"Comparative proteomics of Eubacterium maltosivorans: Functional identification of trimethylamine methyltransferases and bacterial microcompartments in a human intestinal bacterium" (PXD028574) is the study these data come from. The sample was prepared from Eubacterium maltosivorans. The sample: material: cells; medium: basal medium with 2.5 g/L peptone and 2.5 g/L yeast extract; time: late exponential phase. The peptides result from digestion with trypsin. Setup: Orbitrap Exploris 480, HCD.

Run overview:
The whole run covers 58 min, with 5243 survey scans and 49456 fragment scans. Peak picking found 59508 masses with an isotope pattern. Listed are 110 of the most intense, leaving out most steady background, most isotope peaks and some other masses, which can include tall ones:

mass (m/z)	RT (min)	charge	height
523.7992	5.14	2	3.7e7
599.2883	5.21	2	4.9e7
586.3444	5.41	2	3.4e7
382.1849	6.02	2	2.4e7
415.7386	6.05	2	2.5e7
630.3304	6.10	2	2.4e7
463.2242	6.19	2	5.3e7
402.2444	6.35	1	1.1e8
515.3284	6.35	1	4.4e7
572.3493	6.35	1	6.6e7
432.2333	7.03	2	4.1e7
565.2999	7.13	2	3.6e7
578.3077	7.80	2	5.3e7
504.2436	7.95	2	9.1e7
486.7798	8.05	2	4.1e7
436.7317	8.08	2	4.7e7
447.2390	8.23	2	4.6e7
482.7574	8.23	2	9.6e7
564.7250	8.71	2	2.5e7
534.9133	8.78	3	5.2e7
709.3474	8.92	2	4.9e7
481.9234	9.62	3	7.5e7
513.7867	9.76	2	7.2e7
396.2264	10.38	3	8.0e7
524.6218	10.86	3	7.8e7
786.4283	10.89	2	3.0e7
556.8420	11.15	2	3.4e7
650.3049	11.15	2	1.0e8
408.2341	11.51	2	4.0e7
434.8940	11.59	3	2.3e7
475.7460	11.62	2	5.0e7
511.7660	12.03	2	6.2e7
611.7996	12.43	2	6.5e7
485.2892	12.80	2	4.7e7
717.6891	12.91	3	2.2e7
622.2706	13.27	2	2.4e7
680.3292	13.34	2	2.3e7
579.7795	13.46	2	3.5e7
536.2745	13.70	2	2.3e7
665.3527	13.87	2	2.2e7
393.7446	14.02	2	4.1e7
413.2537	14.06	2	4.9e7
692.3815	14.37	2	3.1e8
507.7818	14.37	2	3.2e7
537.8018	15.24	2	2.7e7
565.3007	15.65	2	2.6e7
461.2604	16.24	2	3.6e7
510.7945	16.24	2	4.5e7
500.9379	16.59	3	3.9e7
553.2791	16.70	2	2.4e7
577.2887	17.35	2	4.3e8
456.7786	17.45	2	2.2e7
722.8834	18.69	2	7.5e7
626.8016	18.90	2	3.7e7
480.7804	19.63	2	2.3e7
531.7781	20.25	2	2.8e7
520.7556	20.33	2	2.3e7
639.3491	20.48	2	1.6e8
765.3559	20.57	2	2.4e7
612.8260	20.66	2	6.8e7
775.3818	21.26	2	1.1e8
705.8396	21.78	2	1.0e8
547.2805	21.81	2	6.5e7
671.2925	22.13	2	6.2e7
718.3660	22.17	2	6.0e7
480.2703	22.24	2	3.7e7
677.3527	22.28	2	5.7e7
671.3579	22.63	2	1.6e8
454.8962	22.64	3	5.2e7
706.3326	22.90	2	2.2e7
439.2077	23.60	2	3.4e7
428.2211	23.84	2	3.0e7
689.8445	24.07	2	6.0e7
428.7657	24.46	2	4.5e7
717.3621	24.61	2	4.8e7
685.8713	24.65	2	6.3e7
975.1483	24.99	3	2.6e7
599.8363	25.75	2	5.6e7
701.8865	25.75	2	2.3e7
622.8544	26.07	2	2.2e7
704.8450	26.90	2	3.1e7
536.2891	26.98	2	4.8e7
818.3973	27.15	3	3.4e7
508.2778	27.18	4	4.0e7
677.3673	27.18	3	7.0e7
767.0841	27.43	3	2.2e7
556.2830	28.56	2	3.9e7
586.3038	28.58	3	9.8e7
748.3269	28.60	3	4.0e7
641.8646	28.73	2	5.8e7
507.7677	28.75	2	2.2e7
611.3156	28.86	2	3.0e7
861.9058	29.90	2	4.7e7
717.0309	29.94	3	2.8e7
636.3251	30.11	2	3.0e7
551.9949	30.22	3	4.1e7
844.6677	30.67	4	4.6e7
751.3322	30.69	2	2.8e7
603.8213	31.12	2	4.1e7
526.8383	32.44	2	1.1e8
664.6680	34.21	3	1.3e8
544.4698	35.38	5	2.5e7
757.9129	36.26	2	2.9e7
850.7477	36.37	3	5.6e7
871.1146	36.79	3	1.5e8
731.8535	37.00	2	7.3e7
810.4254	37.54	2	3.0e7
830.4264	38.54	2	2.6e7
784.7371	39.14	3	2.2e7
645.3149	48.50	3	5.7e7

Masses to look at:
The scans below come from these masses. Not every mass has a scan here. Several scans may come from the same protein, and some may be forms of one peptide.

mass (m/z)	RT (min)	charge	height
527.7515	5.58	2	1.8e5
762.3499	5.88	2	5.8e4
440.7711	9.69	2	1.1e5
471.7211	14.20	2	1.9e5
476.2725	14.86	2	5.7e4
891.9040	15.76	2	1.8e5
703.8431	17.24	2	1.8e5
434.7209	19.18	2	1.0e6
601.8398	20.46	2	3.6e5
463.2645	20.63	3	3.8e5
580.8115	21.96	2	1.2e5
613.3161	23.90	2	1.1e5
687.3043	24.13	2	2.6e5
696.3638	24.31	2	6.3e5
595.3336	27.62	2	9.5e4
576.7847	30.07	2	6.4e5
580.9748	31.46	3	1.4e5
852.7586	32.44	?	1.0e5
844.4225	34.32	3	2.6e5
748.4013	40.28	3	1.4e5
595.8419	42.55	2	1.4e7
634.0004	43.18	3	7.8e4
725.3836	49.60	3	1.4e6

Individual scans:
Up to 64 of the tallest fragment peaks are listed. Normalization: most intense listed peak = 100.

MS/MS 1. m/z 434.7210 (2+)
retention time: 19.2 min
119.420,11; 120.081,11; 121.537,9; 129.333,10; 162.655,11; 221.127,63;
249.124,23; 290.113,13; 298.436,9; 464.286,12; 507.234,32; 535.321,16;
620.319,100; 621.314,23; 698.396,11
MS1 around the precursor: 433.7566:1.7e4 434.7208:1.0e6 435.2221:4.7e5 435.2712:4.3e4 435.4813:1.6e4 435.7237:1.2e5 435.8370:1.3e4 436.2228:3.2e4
Best candidate: TFLNMSR
Confidence in the match: probable, 90%
Protein: XRE family transcriptional regulator (CPZ25_014255, A0A4P9CA74)
Labelled peaks:
119.420,11 [unknown]; 120.081,11 [immonium F]; 121.537,9 [unknown]; 129.333,10 [unknown]; 162.655,11 [unknown]; 221.127,63 [a2];
249.124,23 [b2]; 290.113,13 [unknown]; 298.436,9 [unknown]; 464.286,12 [unknown]; 507.234,32 [y4]; 535.321,16 [unknown];
620.319,100 [y5]; 621.314,23 [unknown]; 698.396,11 [unknown]

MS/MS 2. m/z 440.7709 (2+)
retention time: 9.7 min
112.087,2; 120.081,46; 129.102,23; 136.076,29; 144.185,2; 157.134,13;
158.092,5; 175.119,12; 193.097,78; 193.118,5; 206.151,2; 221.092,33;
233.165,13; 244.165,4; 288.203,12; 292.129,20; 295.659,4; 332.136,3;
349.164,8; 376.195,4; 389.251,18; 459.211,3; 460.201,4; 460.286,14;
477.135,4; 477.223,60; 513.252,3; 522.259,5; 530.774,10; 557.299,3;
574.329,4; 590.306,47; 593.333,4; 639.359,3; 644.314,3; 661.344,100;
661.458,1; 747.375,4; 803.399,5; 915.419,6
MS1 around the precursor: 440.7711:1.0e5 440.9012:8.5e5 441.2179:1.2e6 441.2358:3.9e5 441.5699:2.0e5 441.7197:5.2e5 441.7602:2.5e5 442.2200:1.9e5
Best candidate: none found

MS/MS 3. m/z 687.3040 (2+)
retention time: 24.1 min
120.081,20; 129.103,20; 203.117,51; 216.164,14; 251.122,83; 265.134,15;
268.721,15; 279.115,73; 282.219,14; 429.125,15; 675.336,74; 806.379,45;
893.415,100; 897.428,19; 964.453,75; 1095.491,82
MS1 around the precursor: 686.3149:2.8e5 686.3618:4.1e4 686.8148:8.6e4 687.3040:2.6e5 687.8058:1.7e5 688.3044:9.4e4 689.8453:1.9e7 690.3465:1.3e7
Best candidate: FMMASMGSAVGER
Confidence in the match: probable, 90%
Protein: Acetyl-coenzyme A carboxylase carboxyl transferase subunit beta (accD, A0A4P9C3Z4)
Labelled peaks:
120.081,20 [immonium F]; 129.103,20 [unknown]; 203.117,51 [unknown]; 216.164,14 [unknown]; 251.122,83 [a2]; 265.134,15 [unknown];
268.721,15 [unknown]; 279.115,73 [b2]; 282.219,14 [unknown]; 429.125,15 [unknown]; 675.336,74 [y7]; 806.379,45 [y8];
893.415,100 [y9]; 897.428,19 [unknown]; 964.453,75 [y10]; 1095.491,82 [y11]

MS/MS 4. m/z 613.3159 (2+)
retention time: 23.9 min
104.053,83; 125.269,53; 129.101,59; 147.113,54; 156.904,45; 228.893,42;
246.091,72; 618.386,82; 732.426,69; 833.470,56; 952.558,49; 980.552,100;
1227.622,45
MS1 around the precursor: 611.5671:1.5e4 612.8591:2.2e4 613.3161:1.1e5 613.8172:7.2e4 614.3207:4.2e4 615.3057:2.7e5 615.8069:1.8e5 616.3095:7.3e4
Best candidate: MNFTNGSTLLK
Confidence in the match: confident, 99%
Protein: L-serine dehydratase (sdaAA, A0A4P9C3G1)
Labelled peaks:
104.053,83 [immonium M]; 125.269,53 [unknown]; 129.101,59 [y1-H2O]; 147.113,54 [y1]; 156.904,45 [unknown]; 228.893,42 [unknown];
246.091,72 [b2]; 618.386,82 [y6]; 732.426,69 [y7]; 833.470,56 [y8]; 952.558,49 [unknown]; 980.552,100 [y9];
1227.622,45 [unknown]

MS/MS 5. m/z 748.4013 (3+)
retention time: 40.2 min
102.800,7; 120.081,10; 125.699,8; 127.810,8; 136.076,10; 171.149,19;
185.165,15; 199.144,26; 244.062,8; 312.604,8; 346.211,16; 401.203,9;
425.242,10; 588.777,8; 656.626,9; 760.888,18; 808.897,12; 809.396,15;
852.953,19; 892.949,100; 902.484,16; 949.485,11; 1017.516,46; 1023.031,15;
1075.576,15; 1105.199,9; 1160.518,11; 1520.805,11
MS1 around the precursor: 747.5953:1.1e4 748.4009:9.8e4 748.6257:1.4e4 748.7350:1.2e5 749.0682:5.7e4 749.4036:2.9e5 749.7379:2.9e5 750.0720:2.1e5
Best candidate: VVFLPAPTQLEETMDRLQR
Confidence in the match: possible, 60%
Protein: alanine transaminase (CPZ25_008650, A0A4V1GLY4), if the peptide is right
Labelled peaks:
102.800,7 [unknown]; 120.081,10 [immonium F]; 125.699,8 [unknown]; 127.810,8 [unknown]; 136.076,10 [unknown]; 171.149,19 [a2];
185.165,15 [unknown]; 199.144,26 [b2]; 244.062,8 [unknown]; 312.604,8 [unknown]; 346.211,16 [b3]; 401.203,9 [y6-NH3++];
425.242,10 [unknown]; 588.777,8 [unknown]; 656.626,9 [unknown]; 760.888,18 [unknown]; 808.897,12 [y13++]; 809.396,15 [y13++ iso1];
852.953,19 [unknown]; 892.949,100 [y15++]; 902.484,16 [unknown]; 949.485,11 [y16++]; 1017.516,46 [unknown]; 1023.031,15 [y17++];
1075.576,15 [unknown]; 1105.199,9 [unknown]; 1160.518,11 [y9-NH3]; 1520.805,11 [unknown]

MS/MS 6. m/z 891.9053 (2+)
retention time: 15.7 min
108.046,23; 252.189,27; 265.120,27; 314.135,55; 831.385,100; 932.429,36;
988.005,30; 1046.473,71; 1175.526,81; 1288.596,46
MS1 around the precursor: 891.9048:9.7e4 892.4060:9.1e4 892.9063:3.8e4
Best candidate: ETTYLENTPEETEAR
Confidence in the match: probable, 90%
Protein: L-serine dehydratase (sdaAA, A0A4P9C3G1)
Labelled peaks:
108.046,23 [unknown]; 252.189,27 [unknown]; 265.120,27 [internal TY]; 314.135,55 [b3-H2O]; 831.385,100 [y7]; 932.429,36 [y8];
988.005,30 [unknown]; 1046.473,71 [y9]; 1175.526,81 [y10]; 1288.596,46 [y11]

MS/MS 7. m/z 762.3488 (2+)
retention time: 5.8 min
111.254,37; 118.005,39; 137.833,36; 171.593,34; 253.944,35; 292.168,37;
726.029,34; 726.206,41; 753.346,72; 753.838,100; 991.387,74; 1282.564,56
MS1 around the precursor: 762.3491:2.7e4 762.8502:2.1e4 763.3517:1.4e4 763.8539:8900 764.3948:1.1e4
Best candidate: QIYKGQDEEERE
Confidence in the match: possible, 60%
Protein: L-serine dehydratase (sdaAA, A0A4P9C3G1), if the peptide is right
Labelled peaks:
111.254,37 [unknown]; 118.005,39 [unknown]; 137.833,36 [unknown]; 171.593,34 [unknown]; 253.944,35 [unknown]; 292.168,37 [unknown];
726.029,34 [unknown]; 726.206,41 [unknown]; 753.346,72 [p-H2O++]; 753.838,100 [p-NH3++]; 991.387,74 [y8]; 1282.564,56 [y10]

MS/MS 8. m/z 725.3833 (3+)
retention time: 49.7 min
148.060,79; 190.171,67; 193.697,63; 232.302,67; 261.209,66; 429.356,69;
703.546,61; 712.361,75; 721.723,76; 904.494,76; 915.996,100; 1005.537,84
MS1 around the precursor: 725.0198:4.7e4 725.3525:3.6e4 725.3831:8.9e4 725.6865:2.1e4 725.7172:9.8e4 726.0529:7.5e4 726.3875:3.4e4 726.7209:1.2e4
Best candidate: GKYAEEILTLFLLSHDPVE
Confidence in the match: possible, 60%
Protein: XRE family transcriptional regulator (CPZ25_014255, A0A4P9CA74), if the peptide is right
Labelled peaks:
148.060,79 [y1]; 190.171,67 [unknown]; 193.697,63 [unknown]; 232.302,67 [unknown]; 261.209,66 [unknown]; 429.356,69 [unknown];
703.546,61 [unknown]; 712.361,75 [unknown]; 721.723,76 [unknown]; 904.494,76 [b8]; 915.996,100 [b16++]; 1005.537,84 [b9]

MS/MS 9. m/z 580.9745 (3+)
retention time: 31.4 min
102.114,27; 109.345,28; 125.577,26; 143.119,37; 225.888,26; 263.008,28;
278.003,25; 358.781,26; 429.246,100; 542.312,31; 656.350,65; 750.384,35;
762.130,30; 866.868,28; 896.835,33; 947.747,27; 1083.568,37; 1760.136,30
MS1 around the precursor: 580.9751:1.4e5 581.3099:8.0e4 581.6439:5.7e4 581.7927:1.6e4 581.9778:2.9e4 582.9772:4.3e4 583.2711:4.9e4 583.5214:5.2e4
Best candidate: AGLGMVEGFTHVIPNAK
Confidence in the match: possible, 60%
Protein: Uracil phosphoribosyltransferase (upp, A0A2A5T8Q9), if the peptide is right
Labelled peaks:
102.114,27 [unknown]; 109.345,28 [unknown]; 125.577,26 [unknown]; 143.119,37 [unknown]; 225.888,26 [unknown]; 263.008,28 [unknown];
278.003,25 [unknown]; 358.781,26 [unknown]; 429.246,100 [y4]; 542.312,31 [unknown]; 656.350,65 [y12++]; 750.384,35 [y14++];
762.130,30 [unknown]; 866.868,28 [unknown]; 896.835,33 [unknown]; 947.747,27 [unknown]; 1083.568,37 [unknown]; 1760.136,30 [unknown]

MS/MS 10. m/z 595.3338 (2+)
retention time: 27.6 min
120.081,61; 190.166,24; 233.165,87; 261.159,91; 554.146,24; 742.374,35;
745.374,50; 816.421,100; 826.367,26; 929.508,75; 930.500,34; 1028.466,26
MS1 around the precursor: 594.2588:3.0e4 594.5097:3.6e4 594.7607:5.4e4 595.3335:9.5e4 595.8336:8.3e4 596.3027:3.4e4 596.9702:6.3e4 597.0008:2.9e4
Best candidate: IFLADGDALVR
Confidence in the match: probable, 90%
Protein: Radical SAM protein (CPZ25_005020, A0A2A5TG82)
Labelled peaks:
120.081,61 [immonium F]; 190.166,24 [unknown]; 233.165,87 [a2]; 261.159,91 [b2]; 554.146,24 [unknown]; 742.374,35 [unknown];
745.374,50 [y7]; 816.421,100 [y8]; 826.367,26 [unknown]; 929.508,75 [y9]; 930.500,34 [unknown]; 1028.466,26 [unknown]

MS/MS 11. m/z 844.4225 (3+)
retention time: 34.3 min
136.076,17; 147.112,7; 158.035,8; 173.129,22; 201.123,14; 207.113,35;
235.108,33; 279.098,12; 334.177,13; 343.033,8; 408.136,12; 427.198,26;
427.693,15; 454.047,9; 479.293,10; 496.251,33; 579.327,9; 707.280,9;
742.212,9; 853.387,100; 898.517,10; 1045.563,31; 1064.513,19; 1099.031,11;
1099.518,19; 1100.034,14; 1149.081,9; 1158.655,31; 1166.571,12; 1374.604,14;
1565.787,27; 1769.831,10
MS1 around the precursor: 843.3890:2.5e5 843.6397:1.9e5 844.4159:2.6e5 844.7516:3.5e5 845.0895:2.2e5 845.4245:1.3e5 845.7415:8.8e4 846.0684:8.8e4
Best candidate: TVALIREDFIYDEIPMEPHDK
Confidence in the match: probable, 90%
Protein: 5-formyltetrahydrofolate cyclo-ligase (CPZ25_016630, A0A4P9CB88)
Labelled peaks:
136.076,17 [immonium Y]; 147.112,7 [y1]; 158.035,8 [unknown]; 173.129,22 [a2]; 201.123,14 [b2]; 207.113,35 [unknown];
235.108,33 [unknown]; 279.098,12 [internal YD]; 334.177,13 [unknown]; 343.033,8 [unknown]; 408.136,12 [internal YDE]; 427.198,26 [y7++];
427.693,15 [unknown]; 454.047,9 [unknown]; 479.293,10 [unknown]; 496.251,33 [y4]; 579.327,9 [unknown]; 707.280,9 [internal PMEPHD];
742.212,9 [unknown]; 853.387,100 [y7]; 898.517,10 [b8]; 1045.563,31 [b9]; 1064.513,19 [unknown]; 1099.031,11 [unknown];
1099.518,19 [unknown]; 1100.034,14 [unknown]; 1149.081,9 [unknown]; 1158.655,31 [b10]; 1166.571,12 [unknown]; 1374.604,14 [unknown];
1565.787,27 [b13]; 1769.831,10 [unknown]

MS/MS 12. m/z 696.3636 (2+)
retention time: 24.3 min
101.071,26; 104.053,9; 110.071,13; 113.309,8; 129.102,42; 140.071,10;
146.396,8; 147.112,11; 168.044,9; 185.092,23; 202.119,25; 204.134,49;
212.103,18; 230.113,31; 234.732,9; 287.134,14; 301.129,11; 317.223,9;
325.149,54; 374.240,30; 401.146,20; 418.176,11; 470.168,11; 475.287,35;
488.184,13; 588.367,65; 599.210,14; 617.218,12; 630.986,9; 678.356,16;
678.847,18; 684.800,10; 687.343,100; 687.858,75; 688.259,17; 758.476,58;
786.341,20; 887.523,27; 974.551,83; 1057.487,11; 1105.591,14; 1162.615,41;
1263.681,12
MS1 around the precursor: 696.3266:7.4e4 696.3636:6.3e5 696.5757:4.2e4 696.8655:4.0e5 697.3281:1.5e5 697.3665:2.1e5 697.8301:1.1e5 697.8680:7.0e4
Best candidate: QTGMSEAVLTGIGK
Confidence in the match: confident, 99%
Protein: Acetyl-coenzyme A carboxylase carboxyl transferase subunit beta (accD, A0A4P9C3Z4)
Labelled peaks:
101.071,26 [a1]; 104.053,9 [immonium M]; 110.071,13 [unknown]; 113.309,8 [unknown]; 129.102,42 [y1-H2O]; 140.071,10 [unknown];
146.396,8 [unknown]; 147.112,11 [y1]; 168.044,9 [unknown]; 185.092,23 [unknown]; 202.119,25 [a2]; 204.134,49 [y2];
212.103,18 [b2-H2O]; 230.113,31 [b2]; 234.732,9 [unknown]; 287.134,14 [b3]; 301.129,11 [unknown]; 317.223,9 [y3];
325.149,54 [unknown]; 374.240,30 [y4]; 401.146,20 [b4-NH3]; 418.176,11 [b4]; 470.168,11 [unknown]; 475.287,35 [y5];
488.184,13 [b5-NH3]; 588.367,65 [y6]; 599.210,14 [unknown]; 617.218,12 [b6-NH3]; 630.986,9 [unknown]; 678.356,16 [unknown];
678.847,18 [unknown]; 684.800,10 [unknown]; 687.343,100 [unknown]; 687.858,75 [p-NH3++]; 688.259,17 [b7-NH3]; 758.476,58 [y8];
786.341,20 [b8-H2O]; 887.523,27 [y9]; 974.551,83 [y10]; 1057.487,11 [b11-H2O]; 1105.591,14 [y11]; 1162.615,41 [y12];
1263.681,12 [unknown]

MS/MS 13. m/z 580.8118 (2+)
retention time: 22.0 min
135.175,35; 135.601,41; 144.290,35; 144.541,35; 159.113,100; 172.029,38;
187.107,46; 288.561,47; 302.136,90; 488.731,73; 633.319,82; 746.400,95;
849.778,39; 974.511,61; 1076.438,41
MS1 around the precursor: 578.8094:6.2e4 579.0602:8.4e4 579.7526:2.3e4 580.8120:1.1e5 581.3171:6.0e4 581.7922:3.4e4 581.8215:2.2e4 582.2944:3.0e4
Best candidate: SVDIIITEDR
Confidence in the match: probable, 90%
Protein: 5-formyltetrahydrofolate cyclo-ligase (CPZ25_016630, A0A4P9CB88)
Labelled peaks:
135.175,35 [unknown]; 135.601,41 [unknown]; 144.290,35 [unknown]; 144.541,35 [unknown]; 159.113,100 [a2]; 172.029,38 [unknown];
187.107,46 [b2]; 288.561,47 [unknown]; 302.136,90 [b3]; 488.731,73 [unknown]; 633.319,82 [y5]; 746.400,95 [y6];
849.778,39 [unknown]; 974.511,61 [y8]; 1076.438,41 [unknown]

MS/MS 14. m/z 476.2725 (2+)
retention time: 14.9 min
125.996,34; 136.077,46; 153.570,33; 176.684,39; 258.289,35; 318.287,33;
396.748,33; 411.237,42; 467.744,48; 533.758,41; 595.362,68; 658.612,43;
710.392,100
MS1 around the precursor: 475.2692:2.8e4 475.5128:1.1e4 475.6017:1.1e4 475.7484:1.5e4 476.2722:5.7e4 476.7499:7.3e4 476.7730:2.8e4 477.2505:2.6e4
Best candidate: GAIDAIVHR
Confidence in the match: probable, 90%
Protein: Acetyl-coenzyme A carboxylase carboxyl transferase subunit beta (accD, A0A4P9C3Z4)
Labelled peaks:
125.996,34 [unknown]; 136.077,46 [unknown]; 153.570,33 [unknown]; 176.684,39 [unknown]; 258.289,35 [unknown]; 318.287,33 [unknown];
396.748,33 [unknown]; 411.237,42 [unknown]; 467.744,48 [unknown]; 533.758,41 [unknown]; 595.362,68 [y5]; 658.612,43 [unknown];
710.392,100 [y6]

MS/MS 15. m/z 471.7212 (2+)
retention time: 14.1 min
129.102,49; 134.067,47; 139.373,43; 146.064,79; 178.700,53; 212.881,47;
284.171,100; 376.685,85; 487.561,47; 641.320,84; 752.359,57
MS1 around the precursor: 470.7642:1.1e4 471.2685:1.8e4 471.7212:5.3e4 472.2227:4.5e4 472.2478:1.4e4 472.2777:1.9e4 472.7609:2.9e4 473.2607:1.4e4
Best candidate: [Acetyl]-MQELDHK
Confidence in the match: probable, 90%
Protein: XRE family transcriptional regulator (CPZ25_014255, A0A4P9CA74)
Labelled peaks:
129.102,49 [y1-H2O]; 134.067,47 [unknown]; 139.373,43 [unknown]; 146.064,79 [a1]; 178.700,53 [unknown]; 212.881,47 [unknown];
284.171,100 [y2]; 376.685,85 [y6-NH3++]; 487.561,47 [unknown]; 641.320,84 [y5]; 752.359,57 [y6-NH3]

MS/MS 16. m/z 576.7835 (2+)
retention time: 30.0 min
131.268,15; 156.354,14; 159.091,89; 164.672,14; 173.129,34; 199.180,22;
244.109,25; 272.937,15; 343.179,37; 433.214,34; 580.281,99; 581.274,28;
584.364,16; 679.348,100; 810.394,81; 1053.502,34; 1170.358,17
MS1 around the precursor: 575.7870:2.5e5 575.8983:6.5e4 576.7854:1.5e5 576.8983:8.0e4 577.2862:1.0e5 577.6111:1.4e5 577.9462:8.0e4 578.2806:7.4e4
Best candidate: VGWMVFSGNR
Confidence in the match: confident, 99%
Protein: alanine transaminase (CPZ25_008650, A0A4V1GLY4)
Labelled peaks:
131.268,15 [unknown]; 156.354,14 [unknown]; 159.091,89 [immonium W]; 164.672,14 [unknown]; 173.129,34 [unknown]; 199.180,22 [unknown];
244.109,25 [internal GW]; 272.937,15 [unknown]; 343.179,37 [b3]; 433.214,34 [y4]; 580.281,99 [y5]; 581.274,28 [unknown];
584.364,16 [unknown]; 679.348,100 [y6]; 810.394,81 [y7]; 1053.502,34 [y9]; 1170.358,17 [unknown]

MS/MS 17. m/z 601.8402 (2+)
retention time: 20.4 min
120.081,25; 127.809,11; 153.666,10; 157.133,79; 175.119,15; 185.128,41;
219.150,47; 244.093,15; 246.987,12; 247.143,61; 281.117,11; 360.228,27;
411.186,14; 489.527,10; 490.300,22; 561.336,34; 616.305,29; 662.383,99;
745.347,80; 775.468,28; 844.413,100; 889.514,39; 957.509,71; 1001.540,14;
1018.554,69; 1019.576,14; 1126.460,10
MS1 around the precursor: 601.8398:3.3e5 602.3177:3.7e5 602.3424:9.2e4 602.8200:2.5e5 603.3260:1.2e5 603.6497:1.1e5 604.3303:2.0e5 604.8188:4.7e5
Best candidate: AIENLTATTLR
Confidence in the match: confident, 99%
Protein: SPFH/Band 7/PHB domain protein (CPZ25_005320, A0A4P9C5X0)
Labelled peaks:
120.081,25 [unknown]; 127.809,11 [unknown]; 153.666,10 [unknown]; 157.133,79 [a2]; 175.119,15 [y1]; 185.128,41 [b2];
219.150,47 [unknown]; 244.093,15 [internal EN]; 246.987,12 [unknown]; 247.143,61 [unknown]; 281.117,11 [unknown]; 360.228,27 [unknown];
411.186,14 [b4-NH3]; 489.527,10 [unknown]; 490.300,22 [y4]; 561.336,34 [y5]; 616.305,29 [unknown]; 662.383,99 [y6];
745.347,80 [unknown]; 775.468,28 [y7]; 844.413,100 [unknown]; 889.514,39 [y8]; 957.509,71 [unknown]; 1001.540,14 [unknown];
1018.554,69 [y9]; 1019.576,14 [unknown]; 1126.460,10 [unknown]
Likely co-fragmented peptide: VFLVETNPER [z=2] - b2 247.14, b3 360.23, y5 616.31, y6 745.35, y7 844.41

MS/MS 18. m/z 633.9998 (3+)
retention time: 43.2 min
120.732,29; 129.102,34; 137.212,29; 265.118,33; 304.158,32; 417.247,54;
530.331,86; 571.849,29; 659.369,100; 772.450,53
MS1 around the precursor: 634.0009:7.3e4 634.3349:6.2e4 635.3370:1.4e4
Best candidate: EYMGTKYAALLELLER
Confidence in the match: probable, 90%
Protein: XRE family transcriptional regulator (CPZ25_014255, A0A4P9CA74)
Labelled peaks:
120.732,29 [unknown]; 129.102,34 [unknown]; 137.212,29 [unknown]; 265.118,33 [a2]; 304.158,32 [y2]; 417.247,54 [y3];
530.331,86 [y4]; 571.849,29 [unknown]; 659.369,100 [y5]; 772.450,53 [y6]

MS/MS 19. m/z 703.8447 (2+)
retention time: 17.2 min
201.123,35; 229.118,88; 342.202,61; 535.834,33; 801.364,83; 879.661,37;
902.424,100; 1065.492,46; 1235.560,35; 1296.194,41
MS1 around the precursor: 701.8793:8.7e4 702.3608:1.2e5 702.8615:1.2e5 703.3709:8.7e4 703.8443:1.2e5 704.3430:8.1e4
Best candidate: DILYTPNEENAK
Confidence in the match: probable, 90%
Protein: Ribulokinase (araB, A0A4P9C5G8)
Labelled peaks:
201.123,35 [a2]; 229.118,88 [b2]; 342.202,61 [b3]; 535.834,33 [unknown]; 801.364,83 [y7]; 879.661,37 [unknown];
902.424,100 [y8]; 1065.492,46 [y9]; 1235.560,35 [unknown]; 1296.194,41 [unknown]

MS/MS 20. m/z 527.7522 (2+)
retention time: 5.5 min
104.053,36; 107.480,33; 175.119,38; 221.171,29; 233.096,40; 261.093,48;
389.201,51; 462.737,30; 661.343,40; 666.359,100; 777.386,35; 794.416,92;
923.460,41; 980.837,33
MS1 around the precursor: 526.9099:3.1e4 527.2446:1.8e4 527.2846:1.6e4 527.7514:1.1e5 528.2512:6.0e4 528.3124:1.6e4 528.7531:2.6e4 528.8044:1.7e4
Best candidate: MEQSFKER
Confidence in the match: confident, 99%
Protein: Acetyl-coenzyme A carboxylase carboxyl transferase subunit beta (accD, A0A4P9C3Z4)
Labelled peaks:
104.053,36 [immonium M]; 107.480,33 [unknown]; 175.119,38 [y1]; 221.171,29 [unknown]; 233.096,40 [a2]; 261.093,48 [b2];
389.201,51 [y6-NH3++]; 462.737,30 [unknown]; 661.343,40 [unknown]; 666.359,100 [y5]; 777.386,35 [y6-NH3]; 794.416,92 [y6];
923.460,41 [y7]; 980.837,33 [unknown]

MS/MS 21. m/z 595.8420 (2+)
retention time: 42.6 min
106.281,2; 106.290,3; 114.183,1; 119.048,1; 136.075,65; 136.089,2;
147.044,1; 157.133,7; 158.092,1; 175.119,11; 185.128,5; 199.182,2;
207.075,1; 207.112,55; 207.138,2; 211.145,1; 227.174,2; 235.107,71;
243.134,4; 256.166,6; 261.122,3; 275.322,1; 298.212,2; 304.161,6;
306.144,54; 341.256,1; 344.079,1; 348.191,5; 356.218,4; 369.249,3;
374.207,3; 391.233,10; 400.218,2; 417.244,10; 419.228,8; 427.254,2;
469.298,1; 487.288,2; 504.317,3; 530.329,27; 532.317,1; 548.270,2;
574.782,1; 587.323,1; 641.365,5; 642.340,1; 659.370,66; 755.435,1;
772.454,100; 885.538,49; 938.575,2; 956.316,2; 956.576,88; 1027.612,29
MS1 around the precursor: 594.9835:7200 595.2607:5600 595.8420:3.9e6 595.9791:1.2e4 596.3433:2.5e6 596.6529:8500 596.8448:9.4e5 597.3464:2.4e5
Relative to scan 18, the neutral mass is about 709.31 Da lighter. Recurring here: that scan's y2, y3, y4, y5 and y6.
Best candidate: YAALLELLER
Confidence in the match: confident, 99%
Protein: XRE family transcriptional regulator (CPZ25_014255, A0A4P9CA74)
Labelled peaks:
106.281,2 [unknown]; 106.290,3 [unknown]; 114.183,1 [unknown]; 119.048,1 [unknown]; 136.075,65 [immonium Y]; 136.089,2 [unknown];
147.044,1 [unknown]; 157.133,7 [internal AL-CO]; 158.092,1 [y1-NH3]; 175.119,11 [y1]; 185.128,5 [internal AL]; 199.182,2 [internal LL-CO];
207.075,1 [unknown]; 207.112,55 [a2]; 207.138,2 [unknown]; 211.145,1 [unknown]; 227.174,2 [internal LL]; 235.107,71 [b2];
243.134,4 [internal LE]; 256.166,6 [internal AAL]; 261.122,3 [unknown]; 275.322,1 [unknown]; 298.212,2 [internal ALL]; 304.161,6 [y2];
306.144,54 [b3]; 341.256,1 [unknown]; 344.079,1 [unknown]; 348.191,5 [unknown]; 356.218,4 [internal LLE]; 369.249,3 [internal AALL];
374.207,3 [unknown]; 391.233,10 [a4]; 400.218,2 [y3-NH3]; 417.244,10 [y3]; 419.228,8 [b4]; 427.254,2 [internal ALLE];
469.298,1 [internal LLEL]; 487.288,2 [unknown]; 504.317,3 [a5]; 530.329,27 [y4]; 532.317,1 [b5]; 548.270,2 [unknown];
574.782,1 [unknown]; 587.323,1 [p-NH3++]; 641.365,5 [y5-H2O]; 642.340,1 [y5-NH3]; 659.370,66 [y5]; 755.435,1 [y6-NH3];
772.454,100 [y6]; 885.538,49 [y7]; 938.575,2 [unknown]; 956.316,2 [unknown]; 956.576,88 [y8]; 1027.612,29 [y9]

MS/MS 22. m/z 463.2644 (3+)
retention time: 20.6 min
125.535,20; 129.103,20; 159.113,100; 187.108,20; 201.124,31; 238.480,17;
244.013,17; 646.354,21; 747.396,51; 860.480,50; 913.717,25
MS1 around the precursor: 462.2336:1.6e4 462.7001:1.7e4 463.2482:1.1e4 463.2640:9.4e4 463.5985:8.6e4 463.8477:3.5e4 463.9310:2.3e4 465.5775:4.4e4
Best candidate: SVDIIITEDRVK
Confidence in the match: probable, 90%
Protein: 5-formyltetrahydrofolate cyclo-ligase (CPZ25_016630, A0A4P9CB88)
Labelled peaks:
125.535,20 [unknown]; 129.103,20 [y1-H2O]; 159.113,100 [a2]; 187.108,20 [b2]; 201.124,31 [unknown]; 238.480,17 [unknown];
244.013,17 [unknown]; 646.354,21 [y5]; 747.396,51 [y6]; 860.480,50 [y7]; 913.717,25 [unknown]

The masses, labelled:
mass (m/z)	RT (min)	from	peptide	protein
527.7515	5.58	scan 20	MEQSFKER	accD
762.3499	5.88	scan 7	QIYKGQDEEERE (uncertain)	sdaAA, if the peptide is right
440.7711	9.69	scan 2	unassigned	-
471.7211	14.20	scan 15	[Acetyl]-MQELDHK	XRE family transcriptional regulator (A0A4P9CA74)
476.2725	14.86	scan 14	GAIDAIVHR	accD
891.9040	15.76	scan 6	ETTYLENTPEETEAR	sdaAA
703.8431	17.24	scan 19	DILYTPNEENAK	araB
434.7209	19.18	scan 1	TFLNMSR	XRE family transcriptional regulator (A0A4P9CA74)
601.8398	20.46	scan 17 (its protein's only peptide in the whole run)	AIENLTATTLR	SPFH/Band 7/PHB domain protein (A0A4P9C5X0) (rests on one peptide)
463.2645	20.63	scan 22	SVDIIITEDRVK	5-formyltetrahydrofolate cyclo-ligase (A0A4P9CB88)
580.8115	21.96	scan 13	SVDIIITEDR	5-formyltetrahydrofolate cyclo-ligase (A0A4P9CB88)
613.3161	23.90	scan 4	MNFTNGSTLLK	sdaAA
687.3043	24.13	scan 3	FMMASMGSAVGER	accD
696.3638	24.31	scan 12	QTGMSEAVLTGIGK	accD
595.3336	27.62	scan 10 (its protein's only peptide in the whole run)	IFLADGDALVR	Radical SAM protein (A0A2A5TG82) (rests on one peptide)
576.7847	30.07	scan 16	VGWMVFSGNR	alanine transaminase (A0A4V1GLY4)
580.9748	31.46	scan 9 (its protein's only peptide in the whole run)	AGLGMVEGFTHVIPNAK (uncertain)	upp, if the peptide is right (rests on one peptide)
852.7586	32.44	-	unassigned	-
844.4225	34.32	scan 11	TVALIREDFIYDEIPMEPHDK	5-formyltetrahydrofolate cyclo-ligase (A0A4P9CB88)
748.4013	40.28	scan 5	VVFLPAPTQLEETMDRLQR (uncertain)	alanine transaminase (A0A4V1GLY4), if the peptide is right
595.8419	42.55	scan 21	YAALLELLER	XRE family transcriptional regulator (A0A4P9CA74)
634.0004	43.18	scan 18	EYMGTKYAALLELLER	XRE family transcriptional regulator (A0A4P9CA74)
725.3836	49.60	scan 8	GKYAEEILTLFLLSHDPVE (uncertain)	XRE family transcriptional regulator (A0A4P9CA74), if the peptide is right

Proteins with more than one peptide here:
- Scans 1, 15, 18 and 21: 4 peptides of XRE family transcriptional regulator (CPZ25_014255, A0A4P9CA74). These scans cover residues 1-7, 18-24 and 73-88 of its 112 residues. Scan 8 may belong here too.
- Scans 3, 12, 14 and 20: 4 peptides of Acetyl-coenzyme A carboxylase carboxyl transferase subunit beta (accD, A0A4P9C3Z4). These scans cover residues 1-8, 109-122, 137-149 and 263-271 of its 289 residues.
- Scans 4 and 6: 2 peptides of L-serine dehydratase (sdaAA, A0A4P9C3G1). These scans cover residues 1-11 and 28-42 of its 298 residues. Scan 7 may belong here too.
- Scans 11, 13 and 22: 3 peptides of 5-formyltetrahydrofolate cyclo-ligase (CPZ25_016630, A0A4P9CB88). These scans cover residues 152-184 of its 187 residues.